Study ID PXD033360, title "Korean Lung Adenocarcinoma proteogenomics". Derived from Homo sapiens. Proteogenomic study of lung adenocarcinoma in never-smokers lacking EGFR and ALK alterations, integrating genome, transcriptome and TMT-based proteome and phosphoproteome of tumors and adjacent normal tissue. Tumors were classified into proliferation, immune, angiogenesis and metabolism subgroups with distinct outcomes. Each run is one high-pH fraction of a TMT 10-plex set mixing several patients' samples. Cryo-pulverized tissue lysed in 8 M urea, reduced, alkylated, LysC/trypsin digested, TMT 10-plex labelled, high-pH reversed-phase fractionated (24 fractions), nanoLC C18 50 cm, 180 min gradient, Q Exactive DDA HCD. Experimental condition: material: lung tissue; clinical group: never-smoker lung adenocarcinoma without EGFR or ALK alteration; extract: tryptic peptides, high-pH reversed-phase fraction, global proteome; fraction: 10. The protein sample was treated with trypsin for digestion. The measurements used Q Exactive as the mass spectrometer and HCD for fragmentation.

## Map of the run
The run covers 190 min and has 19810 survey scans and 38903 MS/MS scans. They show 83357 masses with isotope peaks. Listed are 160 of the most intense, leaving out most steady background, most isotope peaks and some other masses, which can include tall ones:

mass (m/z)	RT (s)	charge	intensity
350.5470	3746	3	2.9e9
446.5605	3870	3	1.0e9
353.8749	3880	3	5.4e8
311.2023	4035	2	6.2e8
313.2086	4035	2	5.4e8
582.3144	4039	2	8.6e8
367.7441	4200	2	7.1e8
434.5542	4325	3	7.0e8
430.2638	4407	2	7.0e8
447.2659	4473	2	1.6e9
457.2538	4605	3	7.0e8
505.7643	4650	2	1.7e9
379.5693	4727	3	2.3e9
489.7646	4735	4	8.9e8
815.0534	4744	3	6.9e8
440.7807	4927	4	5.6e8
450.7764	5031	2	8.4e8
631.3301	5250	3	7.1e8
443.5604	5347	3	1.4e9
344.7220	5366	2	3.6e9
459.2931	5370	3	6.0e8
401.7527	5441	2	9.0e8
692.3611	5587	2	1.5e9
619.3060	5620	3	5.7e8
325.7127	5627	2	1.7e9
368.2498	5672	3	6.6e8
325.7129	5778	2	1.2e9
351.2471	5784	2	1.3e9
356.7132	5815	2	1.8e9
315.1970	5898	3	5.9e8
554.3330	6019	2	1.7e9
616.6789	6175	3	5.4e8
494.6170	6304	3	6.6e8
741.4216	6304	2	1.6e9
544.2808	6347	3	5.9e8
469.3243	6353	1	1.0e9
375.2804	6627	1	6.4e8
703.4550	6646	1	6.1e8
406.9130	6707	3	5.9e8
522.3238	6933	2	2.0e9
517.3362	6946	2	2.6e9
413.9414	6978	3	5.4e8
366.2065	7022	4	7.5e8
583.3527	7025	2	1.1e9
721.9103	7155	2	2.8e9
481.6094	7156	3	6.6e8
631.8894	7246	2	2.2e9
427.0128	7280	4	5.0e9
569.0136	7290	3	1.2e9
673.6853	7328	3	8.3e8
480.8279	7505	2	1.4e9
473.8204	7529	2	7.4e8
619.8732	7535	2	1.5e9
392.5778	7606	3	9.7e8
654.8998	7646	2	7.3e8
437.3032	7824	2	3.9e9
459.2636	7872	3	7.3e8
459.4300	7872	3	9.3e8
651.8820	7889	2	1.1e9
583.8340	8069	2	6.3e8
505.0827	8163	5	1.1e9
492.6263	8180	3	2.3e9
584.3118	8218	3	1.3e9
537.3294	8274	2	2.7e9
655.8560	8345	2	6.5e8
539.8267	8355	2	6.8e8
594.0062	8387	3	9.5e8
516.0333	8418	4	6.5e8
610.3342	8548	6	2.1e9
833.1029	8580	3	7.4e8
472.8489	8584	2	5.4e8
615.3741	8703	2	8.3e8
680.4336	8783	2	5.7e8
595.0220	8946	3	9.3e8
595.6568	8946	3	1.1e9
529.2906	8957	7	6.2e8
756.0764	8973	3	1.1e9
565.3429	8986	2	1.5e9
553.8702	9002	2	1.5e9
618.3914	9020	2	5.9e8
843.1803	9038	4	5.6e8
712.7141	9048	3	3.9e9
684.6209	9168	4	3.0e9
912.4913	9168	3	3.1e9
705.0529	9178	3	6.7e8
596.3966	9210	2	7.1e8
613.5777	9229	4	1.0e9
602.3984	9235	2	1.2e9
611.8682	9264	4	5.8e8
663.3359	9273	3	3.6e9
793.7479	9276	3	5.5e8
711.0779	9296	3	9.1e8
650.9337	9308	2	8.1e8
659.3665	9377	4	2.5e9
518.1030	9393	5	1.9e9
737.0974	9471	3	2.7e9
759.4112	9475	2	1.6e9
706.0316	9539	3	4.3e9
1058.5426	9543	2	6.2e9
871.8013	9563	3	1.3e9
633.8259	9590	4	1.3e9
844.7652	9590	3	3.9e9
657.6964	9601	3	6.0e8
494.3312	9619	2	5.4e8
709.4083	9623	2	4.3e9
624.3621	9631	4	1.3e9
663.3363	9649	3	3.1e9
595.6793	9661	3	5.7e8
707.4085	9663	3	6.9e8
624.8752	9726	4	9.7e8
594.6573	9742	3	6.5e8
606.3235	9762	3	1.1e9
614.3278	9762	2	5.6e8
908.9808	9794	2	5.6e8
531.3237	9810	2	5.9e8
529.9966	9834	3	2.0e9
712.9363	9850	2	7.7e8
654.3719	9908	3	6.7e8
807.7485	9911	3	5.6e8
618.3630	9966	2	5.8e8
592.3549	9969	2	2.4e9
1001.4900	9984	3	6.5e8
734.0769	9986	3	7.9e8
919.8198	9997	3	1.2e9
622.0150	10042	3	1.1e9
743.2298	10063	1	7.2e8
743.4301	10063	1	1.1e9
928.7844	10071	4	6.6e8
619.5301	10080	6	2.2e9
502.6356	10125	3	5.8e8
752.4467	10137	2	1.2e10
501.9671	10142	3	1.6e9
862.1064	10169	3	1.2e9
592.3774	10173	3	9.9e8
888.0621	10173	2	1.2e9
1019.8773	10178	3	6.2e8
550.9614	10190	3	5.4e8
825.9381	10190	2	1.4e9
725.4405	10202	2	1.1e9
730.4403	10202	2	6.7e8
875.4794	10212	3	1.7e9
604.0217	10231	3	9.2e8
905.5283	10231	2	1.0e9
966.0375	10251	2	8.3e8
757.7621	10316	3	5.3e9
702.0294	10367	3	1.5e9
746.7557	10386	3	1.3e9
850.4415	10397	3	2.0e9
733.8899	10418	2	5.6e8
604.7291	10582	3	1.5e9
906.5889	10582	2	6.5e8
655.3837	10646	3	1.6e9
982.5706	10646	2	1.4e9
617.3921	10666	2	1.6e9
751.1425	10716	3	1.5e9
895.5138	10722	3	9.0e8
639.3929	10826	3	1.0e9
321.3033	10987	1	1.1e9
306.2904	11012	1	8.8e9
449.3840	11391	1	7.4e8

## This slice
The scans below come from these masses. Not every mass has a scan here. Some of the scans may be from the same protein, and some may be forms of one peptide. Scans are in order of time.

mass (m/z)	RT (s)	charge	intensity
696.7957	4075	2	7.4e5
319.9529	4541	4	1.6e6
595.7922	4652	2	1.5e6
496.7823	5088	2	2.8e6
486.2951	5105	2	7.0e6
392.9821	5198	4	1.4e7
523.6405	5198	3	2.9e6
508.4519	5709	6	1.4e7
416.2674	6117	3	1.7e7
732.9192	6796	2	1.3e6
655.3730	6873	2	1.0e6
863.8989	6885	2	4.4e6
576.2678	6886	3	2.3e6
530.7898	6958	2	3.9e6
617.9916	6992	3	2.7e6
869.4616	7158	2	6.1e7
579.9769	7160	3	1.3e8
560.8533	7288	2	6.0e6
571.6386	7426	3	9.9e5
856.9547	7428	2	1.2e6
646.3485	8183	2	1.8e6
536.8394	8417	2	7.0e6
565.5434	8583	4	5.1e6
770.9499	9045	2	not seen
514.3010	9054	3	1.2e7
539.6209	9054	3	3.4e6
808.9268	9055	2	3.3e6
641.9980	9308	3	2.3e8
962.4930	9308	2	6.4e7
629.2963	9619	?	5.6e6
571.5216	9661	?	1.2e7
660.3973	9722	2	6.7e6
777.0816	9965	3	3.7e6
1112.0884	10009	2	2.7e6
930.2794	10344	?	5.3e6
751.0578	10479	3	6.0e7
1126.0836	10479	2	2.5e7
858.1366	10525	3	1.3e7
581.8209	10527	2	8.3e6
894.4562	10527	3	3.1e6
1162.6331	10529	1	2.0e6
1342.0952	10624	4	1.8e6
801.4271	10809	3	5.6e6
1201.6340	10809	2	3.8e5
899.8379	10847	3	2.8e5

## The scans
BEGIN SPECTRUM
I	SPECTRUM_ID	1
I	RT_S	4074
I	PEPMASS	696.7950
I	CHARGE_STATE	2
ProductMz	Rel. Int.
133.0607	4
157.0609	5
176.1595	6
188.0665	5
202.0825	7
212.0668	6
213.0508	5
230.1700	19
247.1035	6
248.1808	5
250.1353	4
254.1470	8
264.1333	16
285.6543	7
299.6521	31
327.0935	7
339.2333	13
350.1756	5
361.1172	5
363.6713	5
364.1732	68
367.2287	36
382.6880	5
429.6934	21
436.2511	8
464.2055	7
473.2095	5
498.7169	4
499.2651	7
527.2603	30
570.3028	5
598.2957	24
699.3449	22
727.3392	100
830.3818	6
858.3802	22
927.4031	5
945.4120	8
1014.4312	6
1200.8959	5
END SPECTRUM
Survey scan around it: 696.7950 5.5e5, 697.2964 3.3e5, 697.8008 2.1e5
Hits:
1. [TMT6plex]-HC[Carbamidomethyl]AEMSSNNN	secure
Marked peaks:
133.0607  y1
202.0825  int(SN)
230.1700  whole tag
247.1035  y2
339.2333  a1
361.1172  int(C[Carbamidomethyl]AE)
367.2287  b1
429.6934  b5 2+
464.2055  b6-H2O 2+
473.2095  b6 2+
499.2651  a2
527.2603  b2
570.3028  a3
598.2957  b3
699.3449  a4
727.3392  b4
830.3818  a5
858.3802  b5
927.4031  b6-H2O
945.4120  b6
1014.4312  b7-H2O

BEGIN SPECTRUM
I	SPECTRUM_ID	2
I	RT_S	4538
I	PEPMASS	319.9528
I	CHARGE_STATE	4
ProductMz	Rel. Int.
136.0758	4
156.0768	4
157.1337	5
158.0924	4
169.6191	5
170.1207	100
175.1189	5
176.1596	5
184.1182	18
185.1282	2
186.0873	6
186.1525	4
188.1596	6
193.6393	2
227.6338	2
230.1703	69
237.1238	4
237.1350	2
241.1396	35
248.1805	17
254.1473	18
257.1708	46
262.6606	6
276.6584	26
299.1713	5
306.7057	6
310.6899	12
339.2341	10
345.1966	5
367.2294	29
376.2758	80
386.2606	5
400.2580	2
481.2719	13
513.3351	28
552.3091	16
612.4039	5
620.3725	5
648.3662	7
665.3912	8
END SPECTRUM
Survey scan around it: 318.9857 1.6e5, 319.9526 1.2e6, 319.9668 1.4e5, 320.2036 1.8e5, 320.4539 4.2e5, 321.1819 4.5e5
Hits:
1. [TMT6plex]-HNALVHK[TMT6plex]	secure
Marked peaks:
157.1337  int(AL-CO)
158.0924  int(NA-CO)
184.1182  b1 2+
185.1282  int(AL)
186.0873  int(NA)
230.1703  whole tag
237.1350  int(VH)
241.1396  b2 2+
257.1708  y2 2+
276.6584  b3 2+
299.1713  int(NAL)
306.7057  y3 2+
339.2341  a1
367.2294  b1
376.2758  y1
481.2719  b2
513.3351  y2
552.3091  b3
612.4039  y3
648.3662  b4-NH3
665.3912  b4

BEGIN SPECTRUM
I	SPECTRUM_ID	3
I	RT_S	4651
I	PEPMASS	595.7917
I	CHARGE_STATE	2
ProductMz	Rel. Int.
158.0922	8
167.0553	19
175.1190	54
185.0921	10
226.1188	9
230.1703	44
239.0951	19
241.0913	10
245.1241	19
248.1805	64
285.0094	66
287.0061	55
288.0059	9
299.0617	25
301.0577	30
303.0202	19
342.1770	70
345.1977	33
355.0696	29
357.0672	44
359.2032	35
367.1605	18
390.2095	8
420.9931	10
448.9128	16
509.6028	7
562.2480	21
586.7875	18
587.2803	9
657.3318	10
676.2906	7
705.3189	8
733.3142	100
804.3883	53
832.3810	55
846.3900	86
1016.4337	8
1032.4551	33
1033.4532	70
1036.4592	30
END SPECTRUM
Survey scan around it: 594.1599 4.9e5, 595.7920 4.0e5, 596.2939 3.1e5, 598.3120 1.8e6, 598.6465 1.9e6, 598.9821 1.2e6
Hits:
1. [TMT6plex]-DGC[Carbamidomethyl]NGVPSR	secure
Marked peaks:
158.0922  y1-NH3
175.1190  y1
185.0921  int(PS)
230.1703  whole tag
245.1241  y2-NH3
342.1770  y3-NH3
345.1977  b1
359.2032  y3
562.2480  b3
586.7875  parent-H2O 2+
587.2803  parent-NH3 2+
676.2906  b4
705.3189  a5
733.3142  b5
804.3883  a6
832.3810  b6
846.3900  y8

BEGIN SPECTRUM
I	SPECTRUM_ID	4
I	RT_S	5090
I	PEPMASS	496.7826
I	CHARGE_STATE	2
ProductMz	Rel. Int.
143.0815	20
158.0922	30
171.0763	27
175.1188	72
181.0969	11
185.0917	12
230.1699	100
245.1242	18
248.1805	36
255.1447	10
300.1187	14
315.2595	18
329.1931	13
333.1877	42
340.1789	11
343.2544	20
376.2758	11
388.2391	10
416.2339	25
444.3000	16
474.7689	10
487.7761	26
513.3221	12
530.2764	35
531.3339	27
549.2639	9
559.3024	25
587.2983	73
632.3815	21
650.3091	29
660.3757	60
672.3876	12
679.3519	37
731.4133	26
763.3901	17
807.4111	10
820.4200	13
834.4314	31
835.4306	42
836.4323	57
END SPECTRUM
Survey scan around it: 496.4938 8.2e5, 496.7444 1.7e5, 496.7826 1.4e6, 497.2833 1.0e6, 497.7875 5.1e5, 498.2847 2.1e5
Hits:
1. [TMT6plex]-LTSEASR	secure
Marked peaks:
158.0922  y1-NH3
175.1188  y1
230.1699  whole tag
245.1242  y2-NH3
315.2595  a1
333.1877  y3
343.2544  b1
444.3000  b2
487.7761  parent-H2O 2+
513.3221  b3-H2O
531.3339  b3
549.2639  y5
632.3815  a4
650.3091  y6
660.3757  b4
731.4133  b5

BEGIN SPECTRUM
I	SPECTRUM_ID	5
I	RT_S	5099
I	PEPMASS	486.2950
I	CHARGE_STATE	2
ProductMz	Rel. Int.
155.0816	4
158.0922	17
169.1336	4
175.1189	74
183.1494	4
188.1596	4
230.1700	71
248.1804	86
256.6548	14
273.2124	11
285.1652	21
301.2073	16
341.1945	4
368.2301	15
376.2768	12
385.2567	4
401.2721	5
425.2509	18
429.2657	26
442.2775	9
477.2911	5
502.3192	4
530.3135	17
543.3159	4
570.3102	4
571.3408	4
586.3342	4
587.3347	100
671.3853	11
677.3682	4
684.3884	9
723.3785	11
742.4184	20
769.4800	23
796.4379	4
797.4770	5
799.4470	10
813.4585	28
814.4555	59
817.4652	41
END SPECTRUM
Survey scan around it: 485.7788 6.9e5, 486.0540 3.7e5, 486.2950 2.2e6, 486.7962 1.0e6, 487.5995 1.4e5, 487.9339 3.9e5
Hits:
1. [TMT6plex]-AQTGPLR	secure
Marked peaks:
155.0816  int(GP)
158.0922  y1-NH3
175.1189  y1
230.1700  whole tag
273.2124  a1
301.2073  b1
368.2301  y3-NH3
385.2567  y3
401.2721  a2
425.2509  y4-NH3
429.2657  b2
442.2775  y4
477.2911  parent-H2O 2+
502.3192  a3
530.3135  b3
570.3102  b4-NH3
587.3347  b4
671.3853  y6
684.3884  b5
769.4800  a6
797.4770  b6

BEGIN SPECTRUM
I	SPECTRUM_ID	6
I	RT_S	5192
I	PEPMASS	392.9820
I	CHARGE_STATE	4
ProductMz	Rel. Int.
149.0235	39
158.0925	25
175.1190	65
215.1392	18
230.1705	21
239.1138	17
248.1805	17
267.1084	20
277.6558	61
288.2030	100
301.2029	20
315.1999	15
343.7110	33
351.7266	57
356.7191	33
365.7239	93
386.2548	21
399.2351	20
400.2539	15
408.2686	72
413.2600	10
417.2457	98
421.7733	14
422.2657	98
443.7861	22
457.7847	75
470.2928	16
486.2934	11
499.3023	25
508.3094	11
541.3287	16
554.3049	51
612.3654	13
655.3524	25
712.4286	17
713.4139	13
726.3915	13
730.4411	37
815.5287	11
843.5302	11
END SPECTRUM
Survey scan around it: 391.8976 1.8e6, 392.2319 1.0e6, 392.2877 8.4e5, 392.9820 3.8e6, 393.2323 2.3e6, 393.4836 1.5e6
Hits:
1. [TMT6plex]-RTAATLATHELR	secure
Marked peaks:
158.0925  y1-NH3
175.1190  y1
215.1392  int(TL)
230.1705  whole tag
239.1138  int(TH)
267.1084  int(HE)
277.6558  y4 2+
288.2030  y2
315.1999  b4 2+
356.7191  b5-H2O 2+
365.7239  b5 2+
399.2351  y3-H2O
413.2600  b6-H2O 2+
417.2457  y3
422.2657  b6 2+
457.7847  b7 2+
470.2928  b2-NH3
499.3023  b8-H2O 2+
508.3094  b8 2+
541.3287  b3-NH3
554.3049  y4
612.3654  b4-NH3
655.3524  y5
712.4286  b5-H2O
713.4139  b5-NH3
726.3915  y6
730.4411  b5
815.5287  a6
843.5302  b6

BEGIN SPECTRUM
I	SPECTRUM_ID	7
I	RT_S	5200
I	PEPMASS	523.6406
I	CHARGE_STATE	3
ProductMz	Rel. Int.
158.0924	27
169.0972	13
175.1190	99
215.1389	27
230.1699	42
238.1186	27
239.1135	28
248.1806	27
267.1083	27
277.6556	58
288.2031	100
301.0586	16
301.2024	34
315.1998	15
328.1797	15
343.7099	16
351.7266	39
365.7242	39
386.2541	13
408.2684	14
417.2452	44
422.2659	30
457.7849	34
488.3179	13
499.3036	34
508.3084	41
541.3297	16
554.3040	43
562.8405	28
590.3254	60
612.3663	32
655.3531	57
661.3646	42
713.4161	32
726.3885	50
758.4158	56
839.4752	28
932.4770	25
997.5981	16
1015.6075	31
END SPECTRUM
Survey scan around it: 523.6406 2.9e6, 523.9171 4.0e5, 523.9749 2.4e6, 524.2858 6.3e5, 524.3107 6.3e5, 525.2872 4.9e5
Same neutral mass as scan 6, at another charge and at about the same time. Recurring here: scan 6's b8 2+, y1, y2, y3, y4, y4 2+, y5 and y6.
Hits:
1. [TMT6plex]-RTAATLATHELR	secure
Marked peaks:
158.0924  y1-NH3
175.1190  y1
215.1389  int(TL)
230.1699  whole tag
239.1135  int(TH)
267.1083  int(HE)
277.6556  y4 2+
288.2031  y2
315.1998  b4 2+
328.1797  y5 2+
365.7242  b5 2+
417.2452  y3
422.2659  b6 2+
457.7849  b7 2+
499.3036  b8-H2O 2+
508.3084  b8 2+
541.3297  b3-NH3
554.3040  y4
612.3663  b4-NH3
655.3531  y5
713.4161  b5-NH3
726.3885  y6
839.4752  y7
997.5981  b8-H2O
1015.6075  b8

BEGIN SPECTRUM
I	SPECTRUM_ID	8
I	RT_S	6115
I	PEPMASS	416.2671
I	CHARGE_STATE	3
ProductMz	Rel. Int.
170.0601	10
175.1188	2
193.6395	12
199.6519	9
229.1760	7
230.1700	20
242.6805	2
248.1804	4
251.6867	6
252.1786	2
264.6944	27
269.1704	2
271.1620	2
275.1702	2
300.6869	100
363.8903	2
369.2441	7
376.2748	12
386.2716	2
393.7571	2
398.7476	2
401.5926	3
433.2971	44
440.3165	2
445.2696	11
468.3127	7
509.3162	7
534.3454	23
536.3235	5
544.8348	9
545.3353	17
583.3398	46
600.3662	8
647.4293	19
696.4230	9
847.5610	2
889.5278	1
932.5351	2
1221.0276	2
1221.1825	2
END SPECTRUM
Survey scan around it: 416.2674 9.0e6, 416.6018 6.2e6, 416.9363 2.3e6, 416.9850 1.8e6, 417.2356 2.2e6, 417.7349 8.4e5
Hits:
1. [TMT6plex]-RVDLTGK[TMT6plex]	probable
Marked peaks:
193.6395  b1 2+
230.1700  whole tag
300.6869  b3 2+
376.2748  y1
386.2716  b1
398.7476  b5-H2O 2+
433.2971  y2
468.3127  b2-NH3
534.3454  y3
583.3398  b3-NH3
600.3662  b3
647.4293  y4
696.4230  b4-NH3

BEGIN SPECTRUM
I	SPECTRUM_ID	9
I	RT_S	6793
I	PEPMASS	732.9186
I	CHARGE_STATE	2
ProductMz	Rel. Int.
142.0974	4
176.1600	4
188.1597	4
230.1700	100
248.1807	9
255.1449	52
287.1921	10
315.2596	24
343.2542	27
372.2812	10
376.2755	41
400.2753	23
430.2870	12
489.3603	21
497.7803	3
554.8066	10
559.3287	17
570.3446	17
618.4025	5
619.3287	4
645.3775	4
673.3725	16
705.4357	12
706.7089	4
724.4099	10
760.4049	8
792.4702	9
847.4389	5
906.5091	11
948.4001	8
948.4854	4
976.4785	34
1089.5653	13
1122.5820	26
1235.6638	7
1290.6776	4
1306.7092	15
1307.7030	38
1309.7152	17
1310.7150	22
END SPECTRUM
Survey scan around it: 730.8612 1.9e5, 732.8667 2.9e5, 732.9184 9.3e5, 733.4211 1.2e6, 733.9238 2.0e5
Hits:
1. [TMT6plex]-LSENSSEIK[TMT6plex]	secure
Marked peaks:
230.1700  whole tag
315.2596  a1
343.2542  b1
376.2755  y1
430.2870  b2
489.3603  y2
559.3287  b3
618.4025  y3
645.3775  a4
673.3725  b4
705.4357  y4
724.4099  parent-NH3 2+
760.4049  b5
792.4702  y5
847.4389  b6
906.5091  y6
948.4854  a7
976.4785  b7
1089.5653  b8
1122.5820  y8

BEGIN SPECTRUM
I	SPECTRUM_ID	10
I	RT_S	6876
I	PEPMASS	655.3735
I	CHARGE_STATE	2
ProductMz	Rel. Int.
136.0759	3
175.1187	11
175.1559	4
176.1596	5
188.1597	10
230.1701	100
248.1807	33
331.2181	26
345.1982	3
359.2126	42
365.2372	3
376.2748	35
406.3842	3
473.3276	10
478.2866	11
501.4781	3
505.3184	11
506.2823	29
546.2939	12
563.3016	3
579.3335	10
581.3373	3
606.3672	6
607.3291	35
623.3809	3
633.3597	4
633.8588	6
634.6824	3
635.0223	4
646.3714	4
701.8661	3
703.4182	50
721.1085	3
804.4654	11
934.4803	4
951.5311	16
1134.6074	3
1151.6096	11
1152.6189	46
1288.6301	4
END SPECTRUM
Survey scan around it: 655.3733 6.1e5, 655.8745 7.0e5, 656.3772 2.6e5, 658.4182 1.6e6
Hits:
1. [TMT6plex]-EFTPTEK[TMT6plex]	secure
Marked peaks:
230.1701  whole tag
331.2181  a1
359.2126  b1
376.2748  y1
478.2866  a2
505.3184  y2
506.2823  b2
579.3335  a3
606.3672  y3
607.3291  b3
646.3714  parent-H2O 2+
703.4182  y4
804.4654  y5
934.4803  b6
951.5311  y6

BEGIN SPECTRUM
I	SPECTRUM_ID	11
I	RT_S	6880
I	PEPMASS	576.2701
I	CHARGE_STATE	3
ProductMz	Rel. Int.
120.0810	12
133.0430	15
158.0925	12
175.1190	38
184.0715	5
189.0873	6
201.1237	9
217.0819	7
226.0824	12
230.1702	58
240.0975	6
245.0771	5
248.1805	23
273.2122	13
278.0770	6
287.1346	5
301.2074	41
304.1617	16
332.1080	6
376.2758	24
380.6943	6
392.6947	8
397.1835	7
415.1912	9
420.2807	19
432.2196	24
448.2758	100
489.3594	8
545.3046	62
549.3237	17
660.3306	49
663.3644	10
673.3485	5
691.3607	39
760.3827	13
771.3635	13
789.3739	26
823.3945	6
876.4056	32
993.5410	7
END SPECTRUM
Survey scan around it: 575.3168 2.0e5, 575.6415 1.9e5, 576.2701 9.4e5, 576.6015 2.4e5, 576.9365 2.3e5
Hits:
1. [TMT6plex]-AFENC[Carbamidomethyl]SEDLQER	secure
Marked peaks:
120.0810  F immonium
133.0430  C(cam) immonium
158.0925  y1-NH3
175.1190  y1
189.0873  int(SE-CO)
217.0819  int(SE)
230.1702  whole tag
245.0771  int(ED)
273.2122  a1
287.1346  y2-NH3
301.2074  b1
304.1617  y2
332.1080  int(SED)
415.1912  y3-NH3
420.2807  a2
432.2196  y3
448.2758  b2
545.3046  y4
549.3237  a3
660.3306  y5
663.3644  a4
673.3485  b4-H2O
691.3607  b4
771.3635  y6-H2O
789.3739  y6
876.4056  y7

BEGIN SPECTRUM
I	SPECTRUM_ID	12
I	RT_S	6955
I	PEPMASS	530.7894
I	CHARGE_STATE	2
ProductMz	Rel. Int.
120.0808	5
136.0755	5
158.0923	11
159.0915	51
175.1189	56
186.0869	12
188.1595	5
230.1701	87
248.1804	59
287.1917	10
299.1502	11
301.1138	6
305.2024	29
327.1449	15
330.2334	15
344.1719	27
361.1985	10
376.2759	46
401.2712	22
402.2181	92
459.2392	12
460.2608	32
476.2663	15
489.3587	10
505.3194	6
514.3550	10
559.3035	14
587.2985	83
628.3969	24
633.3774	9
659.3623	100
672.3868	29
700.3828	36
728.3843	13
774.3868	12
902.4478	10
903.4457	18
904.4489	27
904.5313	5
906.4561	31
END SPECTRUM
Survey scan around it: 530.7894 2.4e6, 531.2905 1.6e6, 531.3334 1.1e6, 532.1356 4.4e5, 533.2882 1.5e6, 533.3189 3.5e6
Hits:
1. [TMT6plex]-GN[Deamidated]GQIWR	secure
Marked peaks:
158.0923  y1-NH3
159.0915  W immonium
175.1189  y1
186.0869  int(GQ)
230.1701  whole tag
287.1917  b1
301.1138  int(N[Deamidated]GQ)
344.1719  y2-NH3
361.1985  y2
402.2181  b2
459.2392  b3
559.3035  a4
587.2985  b4
659.3623  y5
672.3868  a5
700.3828  b5
774.3868  y6

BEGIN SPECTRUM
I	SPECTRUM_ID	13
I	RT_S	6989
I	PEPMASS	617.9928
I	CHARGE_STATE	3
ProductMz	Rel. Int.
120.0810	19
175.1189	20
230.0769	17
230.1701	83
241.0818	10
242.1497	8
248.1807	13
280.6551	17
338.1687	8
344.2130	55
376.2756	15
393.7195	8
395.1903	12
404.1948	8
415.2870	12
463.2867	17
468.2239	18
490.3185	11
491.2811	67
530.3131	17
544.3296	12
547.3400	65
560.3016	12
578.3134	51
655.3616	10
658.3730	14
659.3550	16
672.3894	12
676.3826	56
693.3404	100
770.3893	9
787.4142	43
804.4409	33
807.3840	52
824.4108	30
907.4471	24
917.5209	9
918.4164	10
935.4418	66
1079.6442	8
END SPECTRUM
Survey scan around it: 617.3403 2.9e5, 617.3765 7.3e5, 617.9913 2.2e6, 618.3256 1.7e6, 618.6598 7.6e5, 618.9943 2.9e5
Hits:
1. [TMT6plex]-NFSDNQLQEGK[TMT6plex]N	secure
Marked peaks:
120.0810  F immonium
230.0769  int(DN)
230.1701  whole tag
242.1497  int(QL)
344.2130  b1
393.7195  y5-H2O 2+
415.2870  int(GK[TMT6plex])
463.2867  a2
490.3185  y2
491.2811  b2
530.3131  y3-NH3
544.3296  int(EGK[TMT6plex])
547.3400  y3
560.3016  b3-H2O
578.3134  b3
658.3730  y4-H2O
659.3550  y4-NH3
672.3894  int(QEGK[TMT6plex])
676.3826  y4
693.3404  b4
787.4142  y5-NH3
804.4409  y5
807.3840  b5
907.4471  a6
917.5209  y6
918.4164  b6-NH3
935.4418  b6

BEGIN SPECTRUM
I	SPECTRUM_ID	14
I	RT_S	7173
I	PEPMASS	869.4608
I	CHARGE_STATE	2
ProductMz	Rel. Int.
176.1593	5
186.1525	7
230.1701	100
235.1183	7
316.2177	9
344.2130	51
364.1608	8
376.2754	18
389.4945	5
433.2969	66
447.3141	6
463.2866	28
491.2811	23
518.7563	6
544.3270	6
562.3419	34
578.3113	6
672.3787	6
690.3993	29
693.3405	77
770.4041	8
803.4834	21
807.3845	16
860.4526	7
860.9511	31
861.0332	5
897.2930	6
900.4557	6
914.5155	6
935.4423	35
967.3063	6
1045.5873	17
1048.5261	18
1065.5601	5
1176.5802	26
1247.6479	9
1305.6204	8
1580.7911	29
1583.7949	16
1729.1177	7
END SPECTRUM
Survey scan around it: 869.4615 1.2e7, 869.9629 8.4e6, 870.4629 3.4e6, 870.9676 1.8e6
Relative to scan 13, this peptide measures about 114.05 Da lighter. The peaks in common include scan 13's b1, b2, b3, b4, b5 and b6. Moved by the same mass: that scan's y2 to 376.2754 (y1 here), y3 to 433.2969 (y2 here), y4 to 562.3419 (y3 here), y5 to 690.3993 (y4 here), y6 to 803.4834 (y5 here).
Hits:
1. [TMT6plex]-NFSDNQLQEGK[TMT6plex]	secure
Marked peaks:
230.1701  whole tag
316.2177  a1
344.2130  b1
376.2754  y1
433.2969  y2
463.2866  a2
491.2811  b2
544.3270  y3-H2O
562.3419  y3
578.3113  b3
690.3993  y4
693.3405  b4
803.4834  y5
807.3845  b5
860.4526  parent-H2O 2+
860.9511  parent-NH3 2+
914.5155  y6-NH3
935.4423  b6
1045.5873  y7
1048.5261  b7
1176.5802  b8
1247.6479  y9
1305.6204  b9

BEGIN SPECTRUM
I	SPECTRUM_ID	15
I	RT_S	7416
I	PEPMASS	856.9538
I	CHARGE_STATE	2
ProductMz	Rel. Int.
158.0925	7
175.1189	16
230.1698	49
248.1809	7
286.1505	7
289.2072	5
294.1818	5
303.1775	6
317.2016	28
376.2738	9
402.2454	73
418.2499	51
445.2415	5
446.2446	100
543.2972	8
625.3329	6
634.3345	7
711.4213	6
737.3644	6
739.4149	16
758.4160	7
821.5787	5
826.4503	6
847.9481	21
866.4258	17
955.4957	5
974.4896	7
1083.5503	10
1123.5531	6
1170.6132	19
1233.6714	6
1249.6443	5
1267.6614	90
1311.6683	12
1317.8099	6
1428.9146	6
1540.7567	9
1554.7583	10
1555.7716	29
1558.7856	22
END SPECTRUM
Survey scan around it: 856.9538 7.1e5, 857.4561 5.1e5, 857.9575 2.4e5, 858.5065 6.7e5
Hits:
1. [TMT6plex]-SEPPVSEQLDVAGR	secure
Marked peaks:
158.0925  y1-NH3
175.1189  y1
230.1698  whole tag
286.1505  y3-NH3
289.2072  a1
294.1818  int(PPV)
303.1775  y3
317.2016  b1
402.2454  y4
418.2499  a2
446.2446  b2
543.2972  b3
625.3329  y12-H2O 2+
634.3345  y12 2+
711.4213  a5
739.4149  b5
758.4160  y7
826.4503  b6
847.9481  parent-H2O 2+
955.4957  b7
974.4896  y9
1083.5503  b8
1170.6132  y11
1249.6443  y12-H2O
1267.6614  y12
1311.6683  b10

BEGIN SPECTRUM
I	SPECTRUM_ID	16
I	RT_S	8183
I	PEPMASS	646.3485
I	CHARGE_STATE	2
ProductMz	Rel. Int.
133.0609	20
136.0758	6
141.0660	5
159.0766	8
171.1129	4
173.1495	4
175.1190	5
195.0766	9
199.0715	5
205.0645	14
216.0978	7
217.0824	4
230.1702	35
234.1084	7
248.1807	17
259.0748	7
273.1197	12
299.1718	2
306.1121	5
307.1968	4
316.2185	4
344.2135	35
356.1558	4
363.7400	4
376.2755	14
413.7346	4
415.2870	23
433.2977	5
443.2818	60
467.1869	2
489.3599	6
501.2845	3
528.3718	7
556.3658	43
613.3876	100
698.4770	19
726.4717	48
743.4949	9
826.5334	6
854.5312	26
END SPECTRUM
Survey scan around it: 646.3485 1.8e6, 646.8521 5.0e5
Hits:
1. [TMT6plex]-NVIGLQM[Oxidation]GTN	secure
Marked peaks:
133.0609  y1
141.0660  int(GT-H2O)
159.0766  int(GT)
171.1129  int(IG)
205.0645  int(M[Oxidation]G)
216.0978  y2-H2O
217.0824  y2-NH3
230.1702  whole tag
234.1084  y2
273.1197  y3-H2O
299.1718  int(GLQ)
306.1121  int(M[Oxidation]GT)
316.2185  a1
344.2135  b1
415.2870  a2
443.2818  b2
528.3718  a3
556.3658  b3
613.3876  b4
698.4770  a5
726.4717  b5
826.5334  a6
854.5312  b6

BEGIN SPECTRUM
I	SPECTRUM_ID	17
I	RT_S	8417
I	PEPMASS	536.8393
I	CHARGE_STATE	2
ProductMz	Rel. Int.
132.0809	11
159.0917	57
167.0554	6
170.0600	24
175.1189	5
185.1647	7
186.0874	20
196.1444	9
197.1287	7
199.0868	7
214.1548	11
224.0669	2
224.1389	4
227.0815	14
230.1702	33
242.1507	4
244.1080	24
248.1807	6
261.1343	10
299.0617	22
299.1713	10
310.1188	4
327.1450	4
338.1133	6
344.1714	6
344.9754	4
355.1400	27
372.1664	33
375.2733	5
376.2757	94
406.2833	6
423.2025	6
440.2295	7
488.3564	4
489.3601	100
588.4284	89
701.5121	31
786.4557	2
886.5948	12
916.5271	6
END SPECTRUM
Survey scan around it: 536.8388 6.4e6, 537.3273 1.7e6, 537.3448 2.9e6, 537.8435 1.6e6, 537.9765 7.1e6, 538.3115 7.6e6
Hits:
1. WGQIVLK[TMT6plex]	secure
Marked peaks:
159.0917  W immonium
186.0874  int(GQ)
214.1548  int(QI-CO)
230.1702  whole tag
242.1507  int(QI)
244.1080  b2
299.1713  int(GQI)
344.1714  a3
355.1400  b3-NH3
372.1664  b3
376.2757  y1
489.3601  y2
588.4284  y3
701.5121  y4
886.5948  y6

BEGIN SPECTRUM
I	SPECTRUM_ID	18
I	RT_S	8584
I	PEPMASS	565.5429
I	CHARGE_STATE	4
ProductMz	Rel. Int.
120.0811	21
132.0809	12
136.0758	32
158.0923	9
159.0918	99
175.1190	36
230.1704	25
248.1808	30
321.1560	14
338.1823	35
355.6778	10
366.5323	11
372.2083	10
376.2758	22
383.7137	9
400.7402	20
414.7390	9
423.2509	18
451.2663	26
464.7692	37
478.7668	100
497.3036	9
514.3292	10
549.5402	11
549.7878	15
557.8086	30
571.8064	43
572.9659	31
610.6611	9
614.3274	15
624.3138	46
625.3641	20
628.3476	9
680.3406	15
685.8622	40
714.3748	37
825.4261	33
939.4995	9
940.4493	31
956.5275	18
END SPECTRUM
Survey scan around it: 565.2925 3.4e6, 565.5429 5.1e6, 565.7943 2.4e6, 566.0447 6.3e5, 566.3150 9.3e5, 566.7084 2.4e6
Hits:
1. [TMT6plex]-RQQWQWIDGAM[Oxidation]YLYR	probable
Marked peaks:
136.0758  Y immonium
158.0923  y1-NH3
159.0918  W immonium
175.1190  y1
230.1704  whole tag
321.1560  y2-NH3
338.1823  y2
414.7390  b4 2+
451.2663  y3
478.7668  b5 2+
497.3036  b2-NH3
514.3292  b2
549.5402  parent-CH4SO 4+
549.7878  parent-CH4SO 4+ isotope
571.8064  b6 2+
614.3274  y4
625.3641  b3-NH3
628.3476  b7 2+
685.8622  b8 2+
714.3748  b9 2+
825.4261  y7-CH4SO
939.4995  b5-NH3
940.4493  y8-CH4SO
956.5275  b5

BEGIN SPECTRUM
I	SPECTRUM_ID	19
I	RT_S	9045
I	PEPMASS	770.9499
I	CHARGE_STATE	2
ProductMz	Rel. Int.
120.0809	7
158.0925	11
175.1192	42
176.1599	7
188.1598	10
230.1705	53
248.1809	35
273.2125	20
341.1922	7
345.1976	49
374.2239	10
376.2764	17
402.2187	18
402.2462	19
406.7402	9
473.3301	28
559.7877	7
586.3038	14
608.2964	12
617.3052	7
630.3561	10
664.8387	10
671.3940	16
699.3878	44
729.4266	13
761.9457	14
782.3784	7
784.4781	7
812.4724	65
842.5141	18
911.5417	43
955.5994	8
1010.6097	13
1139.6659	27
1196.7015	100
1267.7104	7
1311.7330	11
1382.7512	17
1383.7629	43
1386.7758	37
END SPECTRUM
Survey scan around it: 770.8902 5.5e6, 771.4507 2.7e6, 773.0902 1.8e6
Hits:
1. [TMT6plex]-DGPSLLVVEQVR	secure
Marked peaks:
158.0925  y1-NH3
175.1192  y1
230.1705  whole tag
345.1976  b1
374.2239  a2
402.2187  b2
402.2462  y3
586.3038  b4
630.3561  y5
671.3940  a5
699.3878  b5
729.4266  y6
761.9457  parent-H2O 2+
784.4781  a6
812.4724  b6
842.5141  y7
911.5417  b7
955.5994  y8
1010.6097  b8
1196.7015  y11
1267.7104  b10

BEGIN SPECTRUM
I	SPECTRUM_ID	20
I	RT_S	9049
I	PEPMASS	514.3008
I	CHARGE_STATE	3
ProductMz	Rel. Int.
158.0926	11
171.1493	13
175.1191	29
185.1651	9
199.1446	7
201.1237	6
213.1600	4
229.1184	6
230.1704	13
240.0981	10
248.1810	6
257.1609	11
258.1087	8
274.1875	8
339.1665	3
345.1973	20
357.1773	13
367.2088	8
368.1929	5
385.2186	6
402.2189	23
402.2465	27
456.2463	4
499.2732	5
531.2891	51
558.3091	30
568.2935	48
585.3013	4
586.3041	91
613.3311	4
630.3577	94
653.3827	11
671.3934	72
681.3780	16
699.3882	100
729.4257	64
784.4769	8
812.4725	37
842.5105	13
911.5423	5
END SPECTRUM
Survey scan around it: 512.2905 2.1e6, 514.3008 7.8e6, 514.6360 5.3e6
Same neutral mass as scan 19, in a different charge state and at about the same time. The peaks in common include scan 19's b5, b6, b7, y1, y3, y5, y6 and y7.
Hits:
1. [TMT6plex]-DGPSLLVVEQVR	secure
Marked peaks:
158.0926  y1-NH3
171.1493  int(VV-CO)
175.1191  y1
185.1651  int(LV-CO)
199.1446  int(VV)
201.1237  int(SL)
213.1600  int(LV)
229.1184  int(VE)
230.1704  whole tag
240.0981  int(EQ-H2O)
257.1609  y2-NH3
258.1087  int(EQ)
274.1875  y2
339.1665  int(VEQ-H2O)
345.1973  b1
357.1773  int(VEQ)
385.2186  y3-NH3
402.2189  b2
402.2465  y3
456.2463  int(VVEQ)
499.2732  b3
531.2891  y4
558.3091  a4
568.2935  b4-H2O
586.3041  b4
613.3311  y5-NH3
630.3577  y5
671.3934  a5
681.3780  b5-H2O
699.3882  b5
729.4257  y6
784.4769  a6
812.4725  b6
842.5105  y7
911.5423  b7

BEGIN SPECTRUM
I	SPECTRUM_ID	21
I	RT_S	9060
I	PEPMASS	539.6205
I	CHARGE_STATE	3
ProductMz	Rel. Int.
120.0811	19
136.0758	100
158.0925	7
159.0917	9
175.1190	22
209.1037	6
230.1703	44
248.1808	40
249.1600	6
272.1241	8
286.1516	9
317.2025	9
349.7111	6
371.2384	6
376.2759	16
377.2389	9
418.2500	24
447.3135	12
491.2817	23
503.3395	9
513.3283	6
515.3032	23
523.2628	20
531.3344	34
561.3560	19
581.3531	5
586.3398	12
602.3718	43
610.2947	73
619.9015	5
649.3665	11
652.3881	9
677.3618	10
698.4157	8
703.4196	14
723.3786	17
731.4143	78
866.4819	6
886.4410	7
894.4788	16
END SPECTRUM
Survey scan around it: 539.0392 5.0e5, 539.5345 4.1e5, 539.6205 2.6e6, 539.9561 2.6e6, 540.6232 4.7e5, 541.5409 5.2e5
Hits:
1. [TMT6plex]-STIAEYISGYQR	secure
Marked peaks:
136.0758  Y immonium
158.0925  y1-NH3
175.1190  y1
230.1703  whole tag
286.1516  y2-NH3
317.2025  b1
418.2500  b2
503.3395  a3
513.3283  b3-H2O
523.2628  y4
531.3344  b3
602.3718  b4
610.2947  y5
703.4196  a5
723.3786  y6
731.4143  b5
866.4819  a6
886.4410  y7
894.4788  b6

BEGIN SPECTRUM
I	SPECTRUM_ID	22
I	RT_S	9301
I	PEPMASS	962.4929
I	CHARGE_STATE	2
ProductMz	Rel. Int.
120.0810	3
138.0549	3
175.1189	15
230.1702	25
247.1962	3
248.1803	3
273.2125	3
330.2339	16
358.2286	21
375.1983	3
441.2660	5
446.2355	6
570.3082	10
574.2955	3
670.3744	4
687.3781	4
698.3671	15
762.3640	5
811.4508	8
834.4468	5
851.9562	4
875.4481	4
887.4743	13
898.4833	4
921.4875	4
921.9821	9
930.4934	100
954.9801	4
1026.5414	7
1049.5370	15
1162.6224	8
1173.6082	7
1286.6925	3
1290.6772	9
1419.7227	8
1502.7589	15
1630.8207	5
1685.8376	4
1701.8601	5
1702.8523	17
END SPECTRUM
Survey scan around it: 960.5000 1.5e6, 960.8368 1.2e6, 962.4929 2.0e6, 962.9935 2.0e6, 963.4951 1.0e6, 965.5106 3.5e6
Hits:
1. [TMT6plex]-QM[Oxidation]EQISQFLQAAER	secure
Marked peaks:
120.0810  F immonium
175.1189  y1
230.1702  whole tag
330.2339  a1
358.2286  b1
375.1983  y3
441.2660  b2-CH4SO
446.2355  y4
570.3082  b3-CH4SO
574.2955  y5
687.3781  y6
698.3671  b4-CH4SO
762.3640  b4
811.4508  b5-CH4SO
834.4468  y7
875.4481  b5
898.4833  b6-CH4SO
930.4934  parent-CH4SO 2+
1026.5414  b7-CH4SO
1049.5370  y9
1162.6224  y10
1173.6082  b8-CH4SO
1286.6925  b9-CH4SO
1290.6772  y11
1419.7227  y12
1502.7589  y13-CH4SO

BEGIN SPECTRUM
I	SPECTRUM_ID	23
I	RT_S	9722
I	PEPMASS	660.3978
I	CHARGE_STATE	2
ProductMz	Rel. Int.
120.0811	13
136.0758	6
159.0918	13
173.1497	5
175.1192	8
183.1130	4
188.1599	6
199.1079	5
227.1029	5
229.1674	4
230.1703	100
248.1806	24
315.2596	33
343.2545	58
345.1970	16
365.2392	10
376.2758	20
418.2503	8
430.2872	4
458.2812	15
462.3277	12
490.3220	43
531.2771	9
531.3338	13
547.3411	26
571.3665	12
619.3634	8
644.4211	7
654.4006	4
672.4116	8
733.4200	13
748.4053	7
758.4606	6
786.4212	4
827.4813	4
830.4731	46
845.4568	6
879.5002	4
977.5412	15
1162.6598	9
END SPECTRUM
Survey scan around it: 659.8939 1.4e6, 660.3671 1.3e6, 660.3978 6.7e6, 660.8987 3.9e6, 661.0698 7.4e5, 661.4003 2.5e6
Hits:
1. [TMT6plex]-LFPWGNK[TMT6plex]	secure
Marked peaks:
120.0811  F immonium
159.0918  W immonium
230.1703  whole tag
315.2596  a1
343.2545  b1
376.2758  y1
462.3277  a2
490.3220  b2
547.3411  y3
733.4200  y4
830.4731  b5
977.5412  y6
Probably co-isolated: [TMT6plex]-DLLTC[Carbamidomethyl]WDPEENK[TMT6plex], 3+, precursor 660.00. Ions: b2 458.2812, b3 571.3665, y3 619.3634, b4 672.4116, y4 748.4053, y5 845.4568

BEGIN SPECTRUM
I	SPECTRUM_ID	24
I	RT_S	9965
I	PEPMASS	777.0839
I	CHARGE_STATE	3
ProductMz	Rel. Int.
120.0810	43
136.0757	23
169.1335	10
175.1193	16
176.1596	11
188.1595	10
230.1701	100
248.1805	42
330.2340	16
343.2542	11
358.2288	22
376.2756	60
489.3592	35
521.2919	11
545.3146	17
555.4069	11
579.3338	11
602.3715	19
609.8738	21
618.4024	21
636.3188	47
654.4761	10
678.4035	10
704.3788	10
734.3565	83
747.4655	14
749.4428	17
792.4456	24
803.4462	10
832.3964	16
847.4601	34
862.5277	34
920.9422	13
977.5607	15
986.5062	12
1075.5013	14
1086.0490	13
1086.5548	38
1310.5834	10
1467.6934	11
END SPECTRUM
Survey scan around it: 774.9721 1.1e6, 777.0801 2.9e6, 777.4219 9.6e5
Hits:
1. [TMT6plex]-QYDAGRDGFIDLMELK[TMT6plex]	secure
Marked peaks:
120.0810  F immonium
136.0757  Y immonium
230.1701  whole tag
330.2340  a1
358.2288  b1
376.2756  y1
489.3592  y2
521.2919  b2
618.4024  y3
636.3188  b3
734.3565  b11 2+
749.4428  y4
847.4601  y13 2+
862.5277  y5
920.9422  b14 2+
977.5607  y6
986.5062  y15 2+
1075.5013  b8-NH3
1467.6934  b11

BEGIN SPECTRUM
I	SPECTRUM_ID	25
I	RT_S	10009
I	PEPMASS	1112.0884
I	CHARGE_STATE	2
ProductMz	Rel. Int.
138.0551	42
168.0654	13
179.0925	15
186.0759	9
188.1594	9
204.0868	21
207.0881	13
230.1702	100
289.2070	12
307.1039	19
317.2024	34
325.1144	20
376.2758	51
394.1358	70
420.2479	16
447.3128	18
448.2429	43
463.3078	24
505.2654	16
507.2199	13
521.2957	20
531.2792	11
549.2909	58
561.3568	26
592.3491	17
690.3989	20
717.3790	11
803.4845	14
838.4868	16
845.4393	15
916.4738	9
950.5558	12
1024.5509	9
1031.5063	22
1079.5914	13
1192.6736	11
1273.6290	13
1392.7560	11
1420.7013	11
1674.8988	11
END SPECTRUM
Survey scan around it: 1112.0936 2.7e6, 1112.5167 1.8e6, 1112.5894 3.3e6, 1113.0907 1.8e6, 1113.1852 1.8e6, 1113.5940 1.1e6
Hits:
1. [TMT6plex]-SMTPAQADLEFLENAK[TMT6plex]	secure
Marked peaks:
230.1702  whole tag
289.2070  a1
317.2024  b1
376.2758  y1
420.2479  a2
447.3128  y2
448.2429  b2
521.2957  a3
531.2792  b3-H2O
549.2909  b3
561.3568  y3
690.3989  y4
717.3790  b5
803.4845  y5
845.4393  b6
916.4738  b7
950.5558  y6
1031.5063  b8
1079.5914  y7
1192.6736  y8
1273.6290  b10
1420.7013  b11
1674.8988  y13

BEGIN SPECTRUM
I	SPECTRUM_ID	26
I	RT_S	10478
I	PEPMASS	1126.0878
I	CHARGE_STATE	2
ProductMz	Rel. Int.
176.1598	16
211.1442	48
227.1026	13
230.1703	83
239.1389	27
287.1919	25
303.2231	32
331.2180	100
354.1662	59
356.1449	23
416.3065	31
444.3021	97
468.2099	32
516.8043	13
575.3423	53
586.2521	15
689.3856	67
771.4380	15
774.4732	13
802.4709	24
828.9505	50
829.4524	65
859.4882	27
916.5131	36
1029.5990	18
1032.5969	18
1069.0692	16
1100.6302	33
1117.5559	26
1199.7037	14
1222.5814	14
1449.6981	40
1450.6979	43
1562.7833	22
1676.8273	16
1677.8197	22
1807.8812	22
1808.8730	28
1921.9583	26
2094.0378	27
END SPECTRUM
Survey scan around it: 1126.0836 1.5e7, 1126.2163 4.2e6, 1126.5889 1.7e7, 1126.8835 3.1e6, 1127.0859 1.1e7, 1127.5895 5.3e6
Hits:
1. [TMT6plex]-TLMNLGGLAVARDDGLFSGD	secure
Marked peaks:
230.1703  whole tag
303.2231  a1
331.2180  b1
416.3065  a2
444.3021  b2
575.3423  b3
689.3856  b4
771.4380  b13 2+
774.4732  a5
802.4709  b5
828.9505  b14 2+
829.4524  b14 2+ isotope
859.4882  b6
916.5131  b7
1029.5990  b8
1100.6302  b9
1199.7037  b10
1222.5814  y12
1449.6981  y15
1450.6979  y15 isotope
1562.7833  y16
1676.8273  y17
1677.8197  y17 isotope
1807.8812  y18
1808.8730  y18 isotope

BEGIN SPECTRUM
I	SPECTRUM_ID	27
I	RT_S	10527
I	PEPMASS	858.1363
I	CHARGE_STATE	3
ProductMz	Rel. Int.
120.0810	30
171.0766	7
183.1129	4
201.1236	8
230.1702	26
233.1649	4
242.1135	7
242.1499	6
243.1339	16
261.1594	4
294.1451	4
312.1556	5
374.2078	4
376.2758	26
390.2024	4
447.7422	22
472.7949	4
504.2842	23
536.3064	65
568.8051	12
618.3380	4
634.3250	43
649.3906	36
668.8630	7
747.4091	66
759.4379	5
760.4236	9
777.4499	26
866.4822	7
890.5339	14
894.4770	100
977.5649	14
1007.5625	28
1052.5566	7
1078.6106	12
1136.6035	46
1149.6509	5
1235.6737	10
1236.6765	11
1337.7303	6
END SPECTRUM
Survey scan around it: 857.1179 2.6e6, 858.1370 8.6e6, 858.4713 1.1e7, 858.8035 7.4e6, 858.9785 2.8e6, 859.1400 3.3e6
Hits:
1. [TMT6plex]-TTSDLFLEVTSATSLQIC[Carbamidomethyl]K[TMT6plex]	secure
Marked peaks:
120.0810  F immonium
183.1129  int(VT-H2O)
201.1236  int(VT)
230.1702  whole tag
233.1649  int(LF-CO)
242.1499  int(LQ)
243.1339  int(LE)
261.1594  int(LF)
376.2758  y1
390.2024  int(FLE)
536.3064  y2
634.3250  b4
649.3906  y3
747.4091  b5
759.4379  y4-H2O
760.4236  y4-NH3
777.4499  y4
866.4822  a6
890.5339  y5
894.4770  b6
977.5649  y6
1007.5625  b7
1078.6106  y7
1136.6035  b8
1149.6509  y8
1235.6737  b9
1236.6765  y9
1337.7303  y10

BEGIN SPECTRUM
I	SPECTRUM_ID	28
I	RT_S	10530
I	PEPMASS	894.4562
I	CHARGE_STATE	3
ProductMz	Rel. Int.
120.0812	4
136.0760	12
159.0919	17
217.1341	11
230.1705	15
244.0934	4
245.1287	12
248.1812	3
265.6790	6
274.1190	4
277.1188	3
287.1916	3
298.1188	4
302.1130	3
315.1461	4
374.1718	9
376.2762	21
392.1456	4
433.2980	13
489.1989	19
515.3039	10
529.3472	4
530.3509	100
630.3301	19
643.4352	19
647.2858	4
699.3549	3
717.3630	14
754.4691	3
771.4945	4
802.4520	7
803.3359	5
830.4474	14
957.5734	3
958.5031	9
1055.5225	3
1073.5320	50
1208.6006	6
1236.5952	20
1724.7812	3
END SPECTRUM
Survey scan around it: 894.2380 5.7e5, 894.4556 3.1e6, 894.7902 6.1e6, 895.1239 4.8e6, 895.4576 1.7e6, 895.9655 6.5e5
Hits:
1. [TMT6plex]-GLDDSLQDYPFEDWQLPGK[TMT6plex]	secure
Marked peaks:
120.0812  F immonium
136.0760  Y immonium
159.0919  W immonium
217.1341  int(PF-CO)
230.1705  whole tag
244.0934  int(QD)
245.1287  int(PF)
265.6790  y3 2+
274.1190  int(DW-CO)
277.1188  int(FE)
287.1916  b1
302.1130  int(DW)
315.1461  int(WQ)
374.1718  int(PFE)
376.2762  y1
392.1456  int(FED)
433.2980  y2
489.1989  int(PFED)
515.3039  b3
530.3509  y3
630.3301  b4
643.4352  y4
699.3549  b5-H2O
717.3630  b5
754.4691  y5-NH3
771.4945  y5
802.4520  a6
803.3359  int(PFEDWQ)
830.4474  b6
957.5734  y6
958.5031  b7
1055.5225  b8-H2O
1073.5320  b8
1208.6006  a9
1236.5952  b9
1724.7812  b13

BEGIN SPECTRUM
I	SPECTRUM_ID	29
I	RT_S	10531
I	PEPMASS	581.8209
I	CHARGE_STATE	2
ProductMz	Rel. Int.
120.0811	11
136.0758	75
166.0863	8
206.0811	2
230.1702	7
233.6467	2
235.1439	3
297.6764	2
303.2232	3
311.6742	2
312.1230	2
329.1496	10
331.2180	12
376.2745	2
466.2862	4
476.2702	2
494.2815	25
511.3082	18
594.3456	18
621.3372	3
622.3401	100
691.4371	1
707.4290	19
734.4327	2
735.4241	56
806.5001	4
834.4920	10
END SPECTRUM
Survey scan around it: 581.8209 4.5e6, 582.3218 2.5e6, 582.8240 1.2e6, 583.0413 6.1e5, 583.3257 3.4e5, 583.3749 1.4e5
Hits:
1. [TMT6plex]-TYQLVYF	secure
Marked peaks:
120.0811  F immonium
136.0758  Y immonium
166.0863  y1
230.1702  whole tag
303.2232  a1
329.1496  y2
331.2180  b1
466.2862  a2
476.2702  b2-H2O
494.2815  b2
594.3456  a3
622.3401  b3
707.4290  a4
735.4241  b4
806.5001  a5
834.4920  b5

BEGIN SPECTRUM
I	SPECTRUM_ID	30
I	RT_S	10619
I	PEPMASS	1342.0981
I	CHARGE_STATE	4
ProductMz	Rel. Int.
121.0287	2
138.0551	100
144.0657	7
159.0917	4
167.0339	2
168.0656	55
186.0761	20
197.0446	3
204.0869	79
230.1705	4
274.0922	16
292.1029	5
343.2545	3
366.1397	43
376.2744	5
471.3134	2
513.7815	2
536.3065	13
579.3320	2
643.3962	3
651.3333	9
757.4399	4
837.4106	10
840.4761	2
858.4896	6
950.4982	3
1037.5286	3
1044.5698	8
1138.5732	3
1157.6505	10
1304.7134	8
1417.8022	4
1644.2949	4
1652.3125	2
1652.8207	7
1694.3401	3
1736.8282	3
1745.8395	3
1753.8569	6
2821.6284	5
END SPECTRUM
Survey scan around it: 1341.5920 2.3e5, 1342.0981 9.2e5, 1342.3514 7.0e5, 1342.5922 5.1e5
Hits:
1. [TMT6plex]-IQATNTWLFLSSC[Carbamidomethyl]NGNETSLWDC[Carbamidomethyl]K[TMT6plex] plus an N-glycan near 2061 Da; its composition is open, taking the precursor as the M+1 isotope peak	probable
Marked peaks:
138.0551  ox HexNAc fragment
144.0657  ox HexNAc fragment
159.0917  W immonium
168.0656  ox HexNAc-2H2O
186.0761  ox HexNAc-H2O
204.0869  ox HexNAc
230.1705  whole tag
343.2545  b1
366.1397  ox HexHexNAc
376.2744  y1
471.3134  b2
536.3065  y2
643.3962  b4
651.3333  y3
757.4399  b5
837.4106  y4
840.4761  b6-H2O
858.4896  b6
950.4982  y5
1037.5286  y6
1044.5698  b7
1138.5732  y7
1157.6505  b8
1304.7134  b9
1417.8022  b10
1652.3125  Y0 2+
1753.8569  Y1 2+

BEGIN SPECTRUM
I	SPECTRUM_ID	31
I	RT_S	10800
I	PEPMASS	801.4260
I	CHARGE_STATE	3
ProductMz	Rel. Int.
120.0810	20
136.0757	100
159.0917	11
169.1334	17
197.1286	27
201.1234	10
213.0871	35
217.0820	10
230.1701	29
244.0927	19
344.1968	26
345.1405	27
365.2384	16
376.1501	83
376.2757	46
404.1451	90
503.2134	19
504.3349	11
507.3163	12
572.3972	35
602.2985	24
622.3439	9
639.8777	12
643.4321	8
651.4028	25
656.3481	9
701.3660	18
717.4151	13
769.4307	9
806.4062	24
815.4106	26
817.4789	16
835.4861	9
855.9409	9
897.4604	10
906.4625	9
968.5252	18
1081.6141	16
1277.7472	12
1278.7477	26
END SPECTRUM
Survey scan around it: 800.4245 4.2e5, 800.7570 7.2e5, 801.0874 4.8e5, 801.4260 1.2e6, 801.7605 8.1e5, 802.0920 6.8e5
Hits:
1. [TMT6plex]-PAEELAQLWAAEELDMK[TMT6plex]	probable
Marked peaks:
159.0917  W immonium
230.1701  whole tag
376.2757  y1
507.3163  y2
622.3439  y3
656.3481  b4
717.4151  y4-H2O
769.4307  b5
968.5252  b7
1081.6141  b8

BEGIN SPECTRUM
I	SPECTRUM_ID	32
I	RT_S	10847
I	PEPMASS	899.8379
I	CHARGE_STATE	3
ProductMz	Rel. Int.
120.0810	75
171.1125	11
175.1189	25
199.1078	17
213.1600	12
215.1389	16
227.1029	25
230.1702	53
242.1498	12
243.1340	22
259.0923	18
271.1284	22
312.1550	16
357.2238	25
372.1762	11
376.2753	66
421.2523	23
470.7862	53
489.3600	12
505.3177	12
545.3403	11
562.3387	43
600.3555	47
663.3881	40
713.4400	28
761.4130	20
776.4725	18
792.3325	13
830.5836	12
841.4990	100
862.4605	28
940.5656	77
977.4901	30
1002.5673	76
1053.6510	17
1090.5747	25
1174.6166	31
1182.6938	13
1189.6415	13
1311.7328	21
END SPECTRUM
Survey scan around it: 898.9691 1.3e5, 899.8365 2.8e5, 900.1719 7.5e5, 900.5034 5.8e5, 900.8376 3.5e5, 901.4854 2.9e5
Hits:
1. [TMT6plex]-LQELQVLEEVLGDPELTGEK[TMT6plex]	secure
Marked peaks:
171.1125  int(LG)
199.1078  int(PE-CO)
213.1600  int(VL)
215.1389  int(LT)
227.1029  int(PE)
230.1702  whole tag
242.1498  int(LQ)
243.1340  int(EL)
259.0923  int(EE)
372.1762  int(LEE)
376.2753  y1
505.3177  y2
562.3387  y3
600.3555  b3
663.3881  y4
713.4400  b4
776.4725  y5
841.4990  b5
940.5656  b6
1002.5673  y7
1053.6510  b7
1174.6166  y9
1182.6938  b8
1311.7328  b9

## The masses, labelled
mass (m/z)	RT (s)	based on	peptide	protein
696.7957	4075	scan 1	[TMT6plex]-HC[Carbamidomethyl]AEMSSNNN	REG4
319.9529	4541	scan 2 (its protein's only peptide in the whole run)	[TMT6plex]-HNALVHK[TMT6plex]	RREB1 (rests on one peptide)
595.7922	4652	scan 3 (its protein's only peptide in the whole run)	[TMT6plex]-DGC[Carbamidomethyl]NGVPSR	ZBTB7A (rests on one peptide)
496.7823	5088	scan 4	[TMT6plex]-LTSEASR	CD163
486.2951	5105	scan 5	[TMT6plex]-AQTGPLR	MDP1
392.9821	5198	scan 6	[TMT6plex]-RTAATLATHELR	LRRC47
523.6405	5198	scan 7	[TMT6plex]-RTAATLATHELR	LRRC47
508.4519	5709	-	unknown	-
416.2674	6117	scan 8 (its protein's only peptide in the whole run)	[TMT6plex]-RVDLTGK[TMT6plex]	MEAK7 (rests on one peptide)
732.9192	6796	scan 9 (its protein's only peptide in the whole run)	[TMT6plex]-LSENSSEIK[TMT6plex]	VPS8 (rests on one peptide)
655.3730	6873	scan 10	[TMT6plex]-EFTPTEK[TMT6plex]	B2M
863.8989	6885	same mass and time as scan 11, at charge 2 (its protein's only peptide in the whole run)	[TMT6plex]-AFENC[Carbamidomethyl]SEDLQER	CBR3 (rests on one peptide)
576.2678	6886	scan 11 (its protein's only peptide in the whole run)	[TMT6plex]-AFENC[Carbamidomethyl]SEDLQER	CBR3 (rests on one peptide)
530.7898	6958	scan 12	[TMT6plex]-GN[Deamidated]GQIWR	CD163
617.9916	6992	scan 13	[TMT6plex]-NFSDNQLQEGK[TMT6plex]N	TAGLN2
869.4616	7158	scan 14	[TMT6plex]-NFSDNQLQEGK[TMT6plex]	TAGLN2
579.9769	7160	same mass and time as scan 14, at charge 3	[TMT6plex]-NFSDNQLQEGK[TMT6plex]	TAGLN2
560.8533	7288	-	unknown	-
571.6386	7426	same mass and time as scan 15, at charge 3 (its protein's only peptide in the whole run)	[TMT6plex]-SEPPVSEQLDVAGR	PACS1 (rests on one peptide)
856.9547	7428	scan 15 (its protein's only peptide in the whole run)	[TMT6plex]-SEPPVSEQLDVAGR	PACS1 (rests on one peptide)
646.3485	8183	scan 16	[TMT6plex]-NVIGLQM[Oxidation]GTN	TAGLN2
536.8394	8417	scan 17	WGQIVLK[TMT6plex]	RNPEP
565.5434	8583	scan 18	[TMT6plex]-RQQWQWIDGAM[Oxidation]YLYR	REG4
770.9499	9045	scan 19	[TMT6plex]-DGPSLLVVEQVR	LRRC47
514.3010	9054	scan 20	[TMT6plex]-DGPSLLVVEQVR	LRRC47
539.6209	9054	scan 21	[TMT6plex]-STIAEYISGYQR	REG4
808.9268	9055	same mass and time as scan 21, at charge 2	[TMT6plex]-STIAEYISGYQR	REG4
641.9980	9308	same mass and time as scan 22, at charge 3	[TMT6plex]-QM[Oxidation]EQISQFLQAAER	TAGLN2
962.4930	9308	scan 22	[TMT6plex]-QM[Oxidation]EQISQFLQAAER	TAGLN2
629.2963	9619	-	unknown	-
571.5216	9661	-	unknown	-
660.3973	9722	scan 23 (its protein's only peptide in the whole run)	[TMT6plex]-LFPWGNK[TMT6plex]	SUMF1 (rests on one peptide)
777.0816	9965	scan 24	[TMT6plex]-QYDAGRDGFIDLMELK[TMT6plex]	EFHD2 (or a close relative)
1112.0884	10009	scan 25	[TMT6plex]-SMTPAQADLEFLENAK[TMT6plex]	EPB41
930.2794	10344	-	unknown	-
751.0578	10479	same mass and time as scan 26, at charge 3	[TMT6plex]-TLMNLGGLAVARDDGLFSGD	TAGLN2
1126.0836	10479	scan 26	[TMT6plex]-TLMNLGGLAVARDDGLFSGD	TAGLN2
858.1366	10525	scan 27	[TMT6plex]-TTSDLFLEVTSATSLQIC[Carbamidomethyl]K[TMT6plex]	LRRC47
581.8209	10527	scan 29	[TMT6plex]-TYQLVYF	RNPEP
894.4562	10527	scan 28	[TMT6plex]-GLDDSLQDYPFEDWQLPGK[TMT6plex]	CNKSR1
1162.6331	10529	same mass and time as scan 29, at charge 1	[TMT6plex]-TYQLVYF	RNPEP
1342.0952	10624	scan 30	[TMT6plex]-IQATNTWLFLSSC[Carbamidomethyl]NGNETSLWDC[Carbamidomethyl]K[TMT6plex], glycosylated (about 2061 Da of glycan, composition uncertain), taking the precursor as the M+1 isotope peak	CD163
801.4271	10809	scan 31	[TMT6plex]-PAEELAQLWAAEELDMK[TMT6plex]	RNPEP
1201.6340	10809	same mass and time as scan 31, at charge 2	[TMT6plex]-PAEELAQLWAAEELDMK[TMT6plex]	RNPEP
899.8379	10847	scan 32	[TMT6plex]-LQELQVLEEVLGDPELTGEK[TMT6plex]	CNKSR1

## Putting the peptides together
- Scans 1, 18 and 21: 3 peptides of Regenerating islet-derived protein 4 (REG4, Q9BYZ8). These scans cover residues 77-88, 102-116 and 128-137 of its 158 residues.
- Scans 4, 12 and 30: 3 peptides of Scavenger receptor cysteine-rich type 1 protein M130 (CD163, Q86VB7). These scans cover residues 430-453, 641-647 and 826-832 of its 1156 residues.
- Scans 6, 7, 19, 20 and 27: 3 peptides of Leucine-rich repeat-containing protein 47 (LRRC47, Q8N1G4). These scans cover residues 370-381, 475-493 and 543-554 of its 583 residues.
- Scans 13, 14, 16, 22 and 26: 5 peptides of Transgelin-2 (TAGLN2, P37802). These scans cover residues 89-102, 128-147 and 161-181 of its 199 residues.
- Scans 17, 29 and 31: 3 peptides of Aminopeptidase B (RNPEP, Q9H4A4). These scans cover residues 504-520, 532-538 and 575-581 of its 650 residues.
- Scans 28 and 32: 2 peptides of Connector enhancer of kinase suppressor of ras 1 (CNKSR1, Q969H4). These scans cover residues 18-36 and 634-653 of its 720 residues.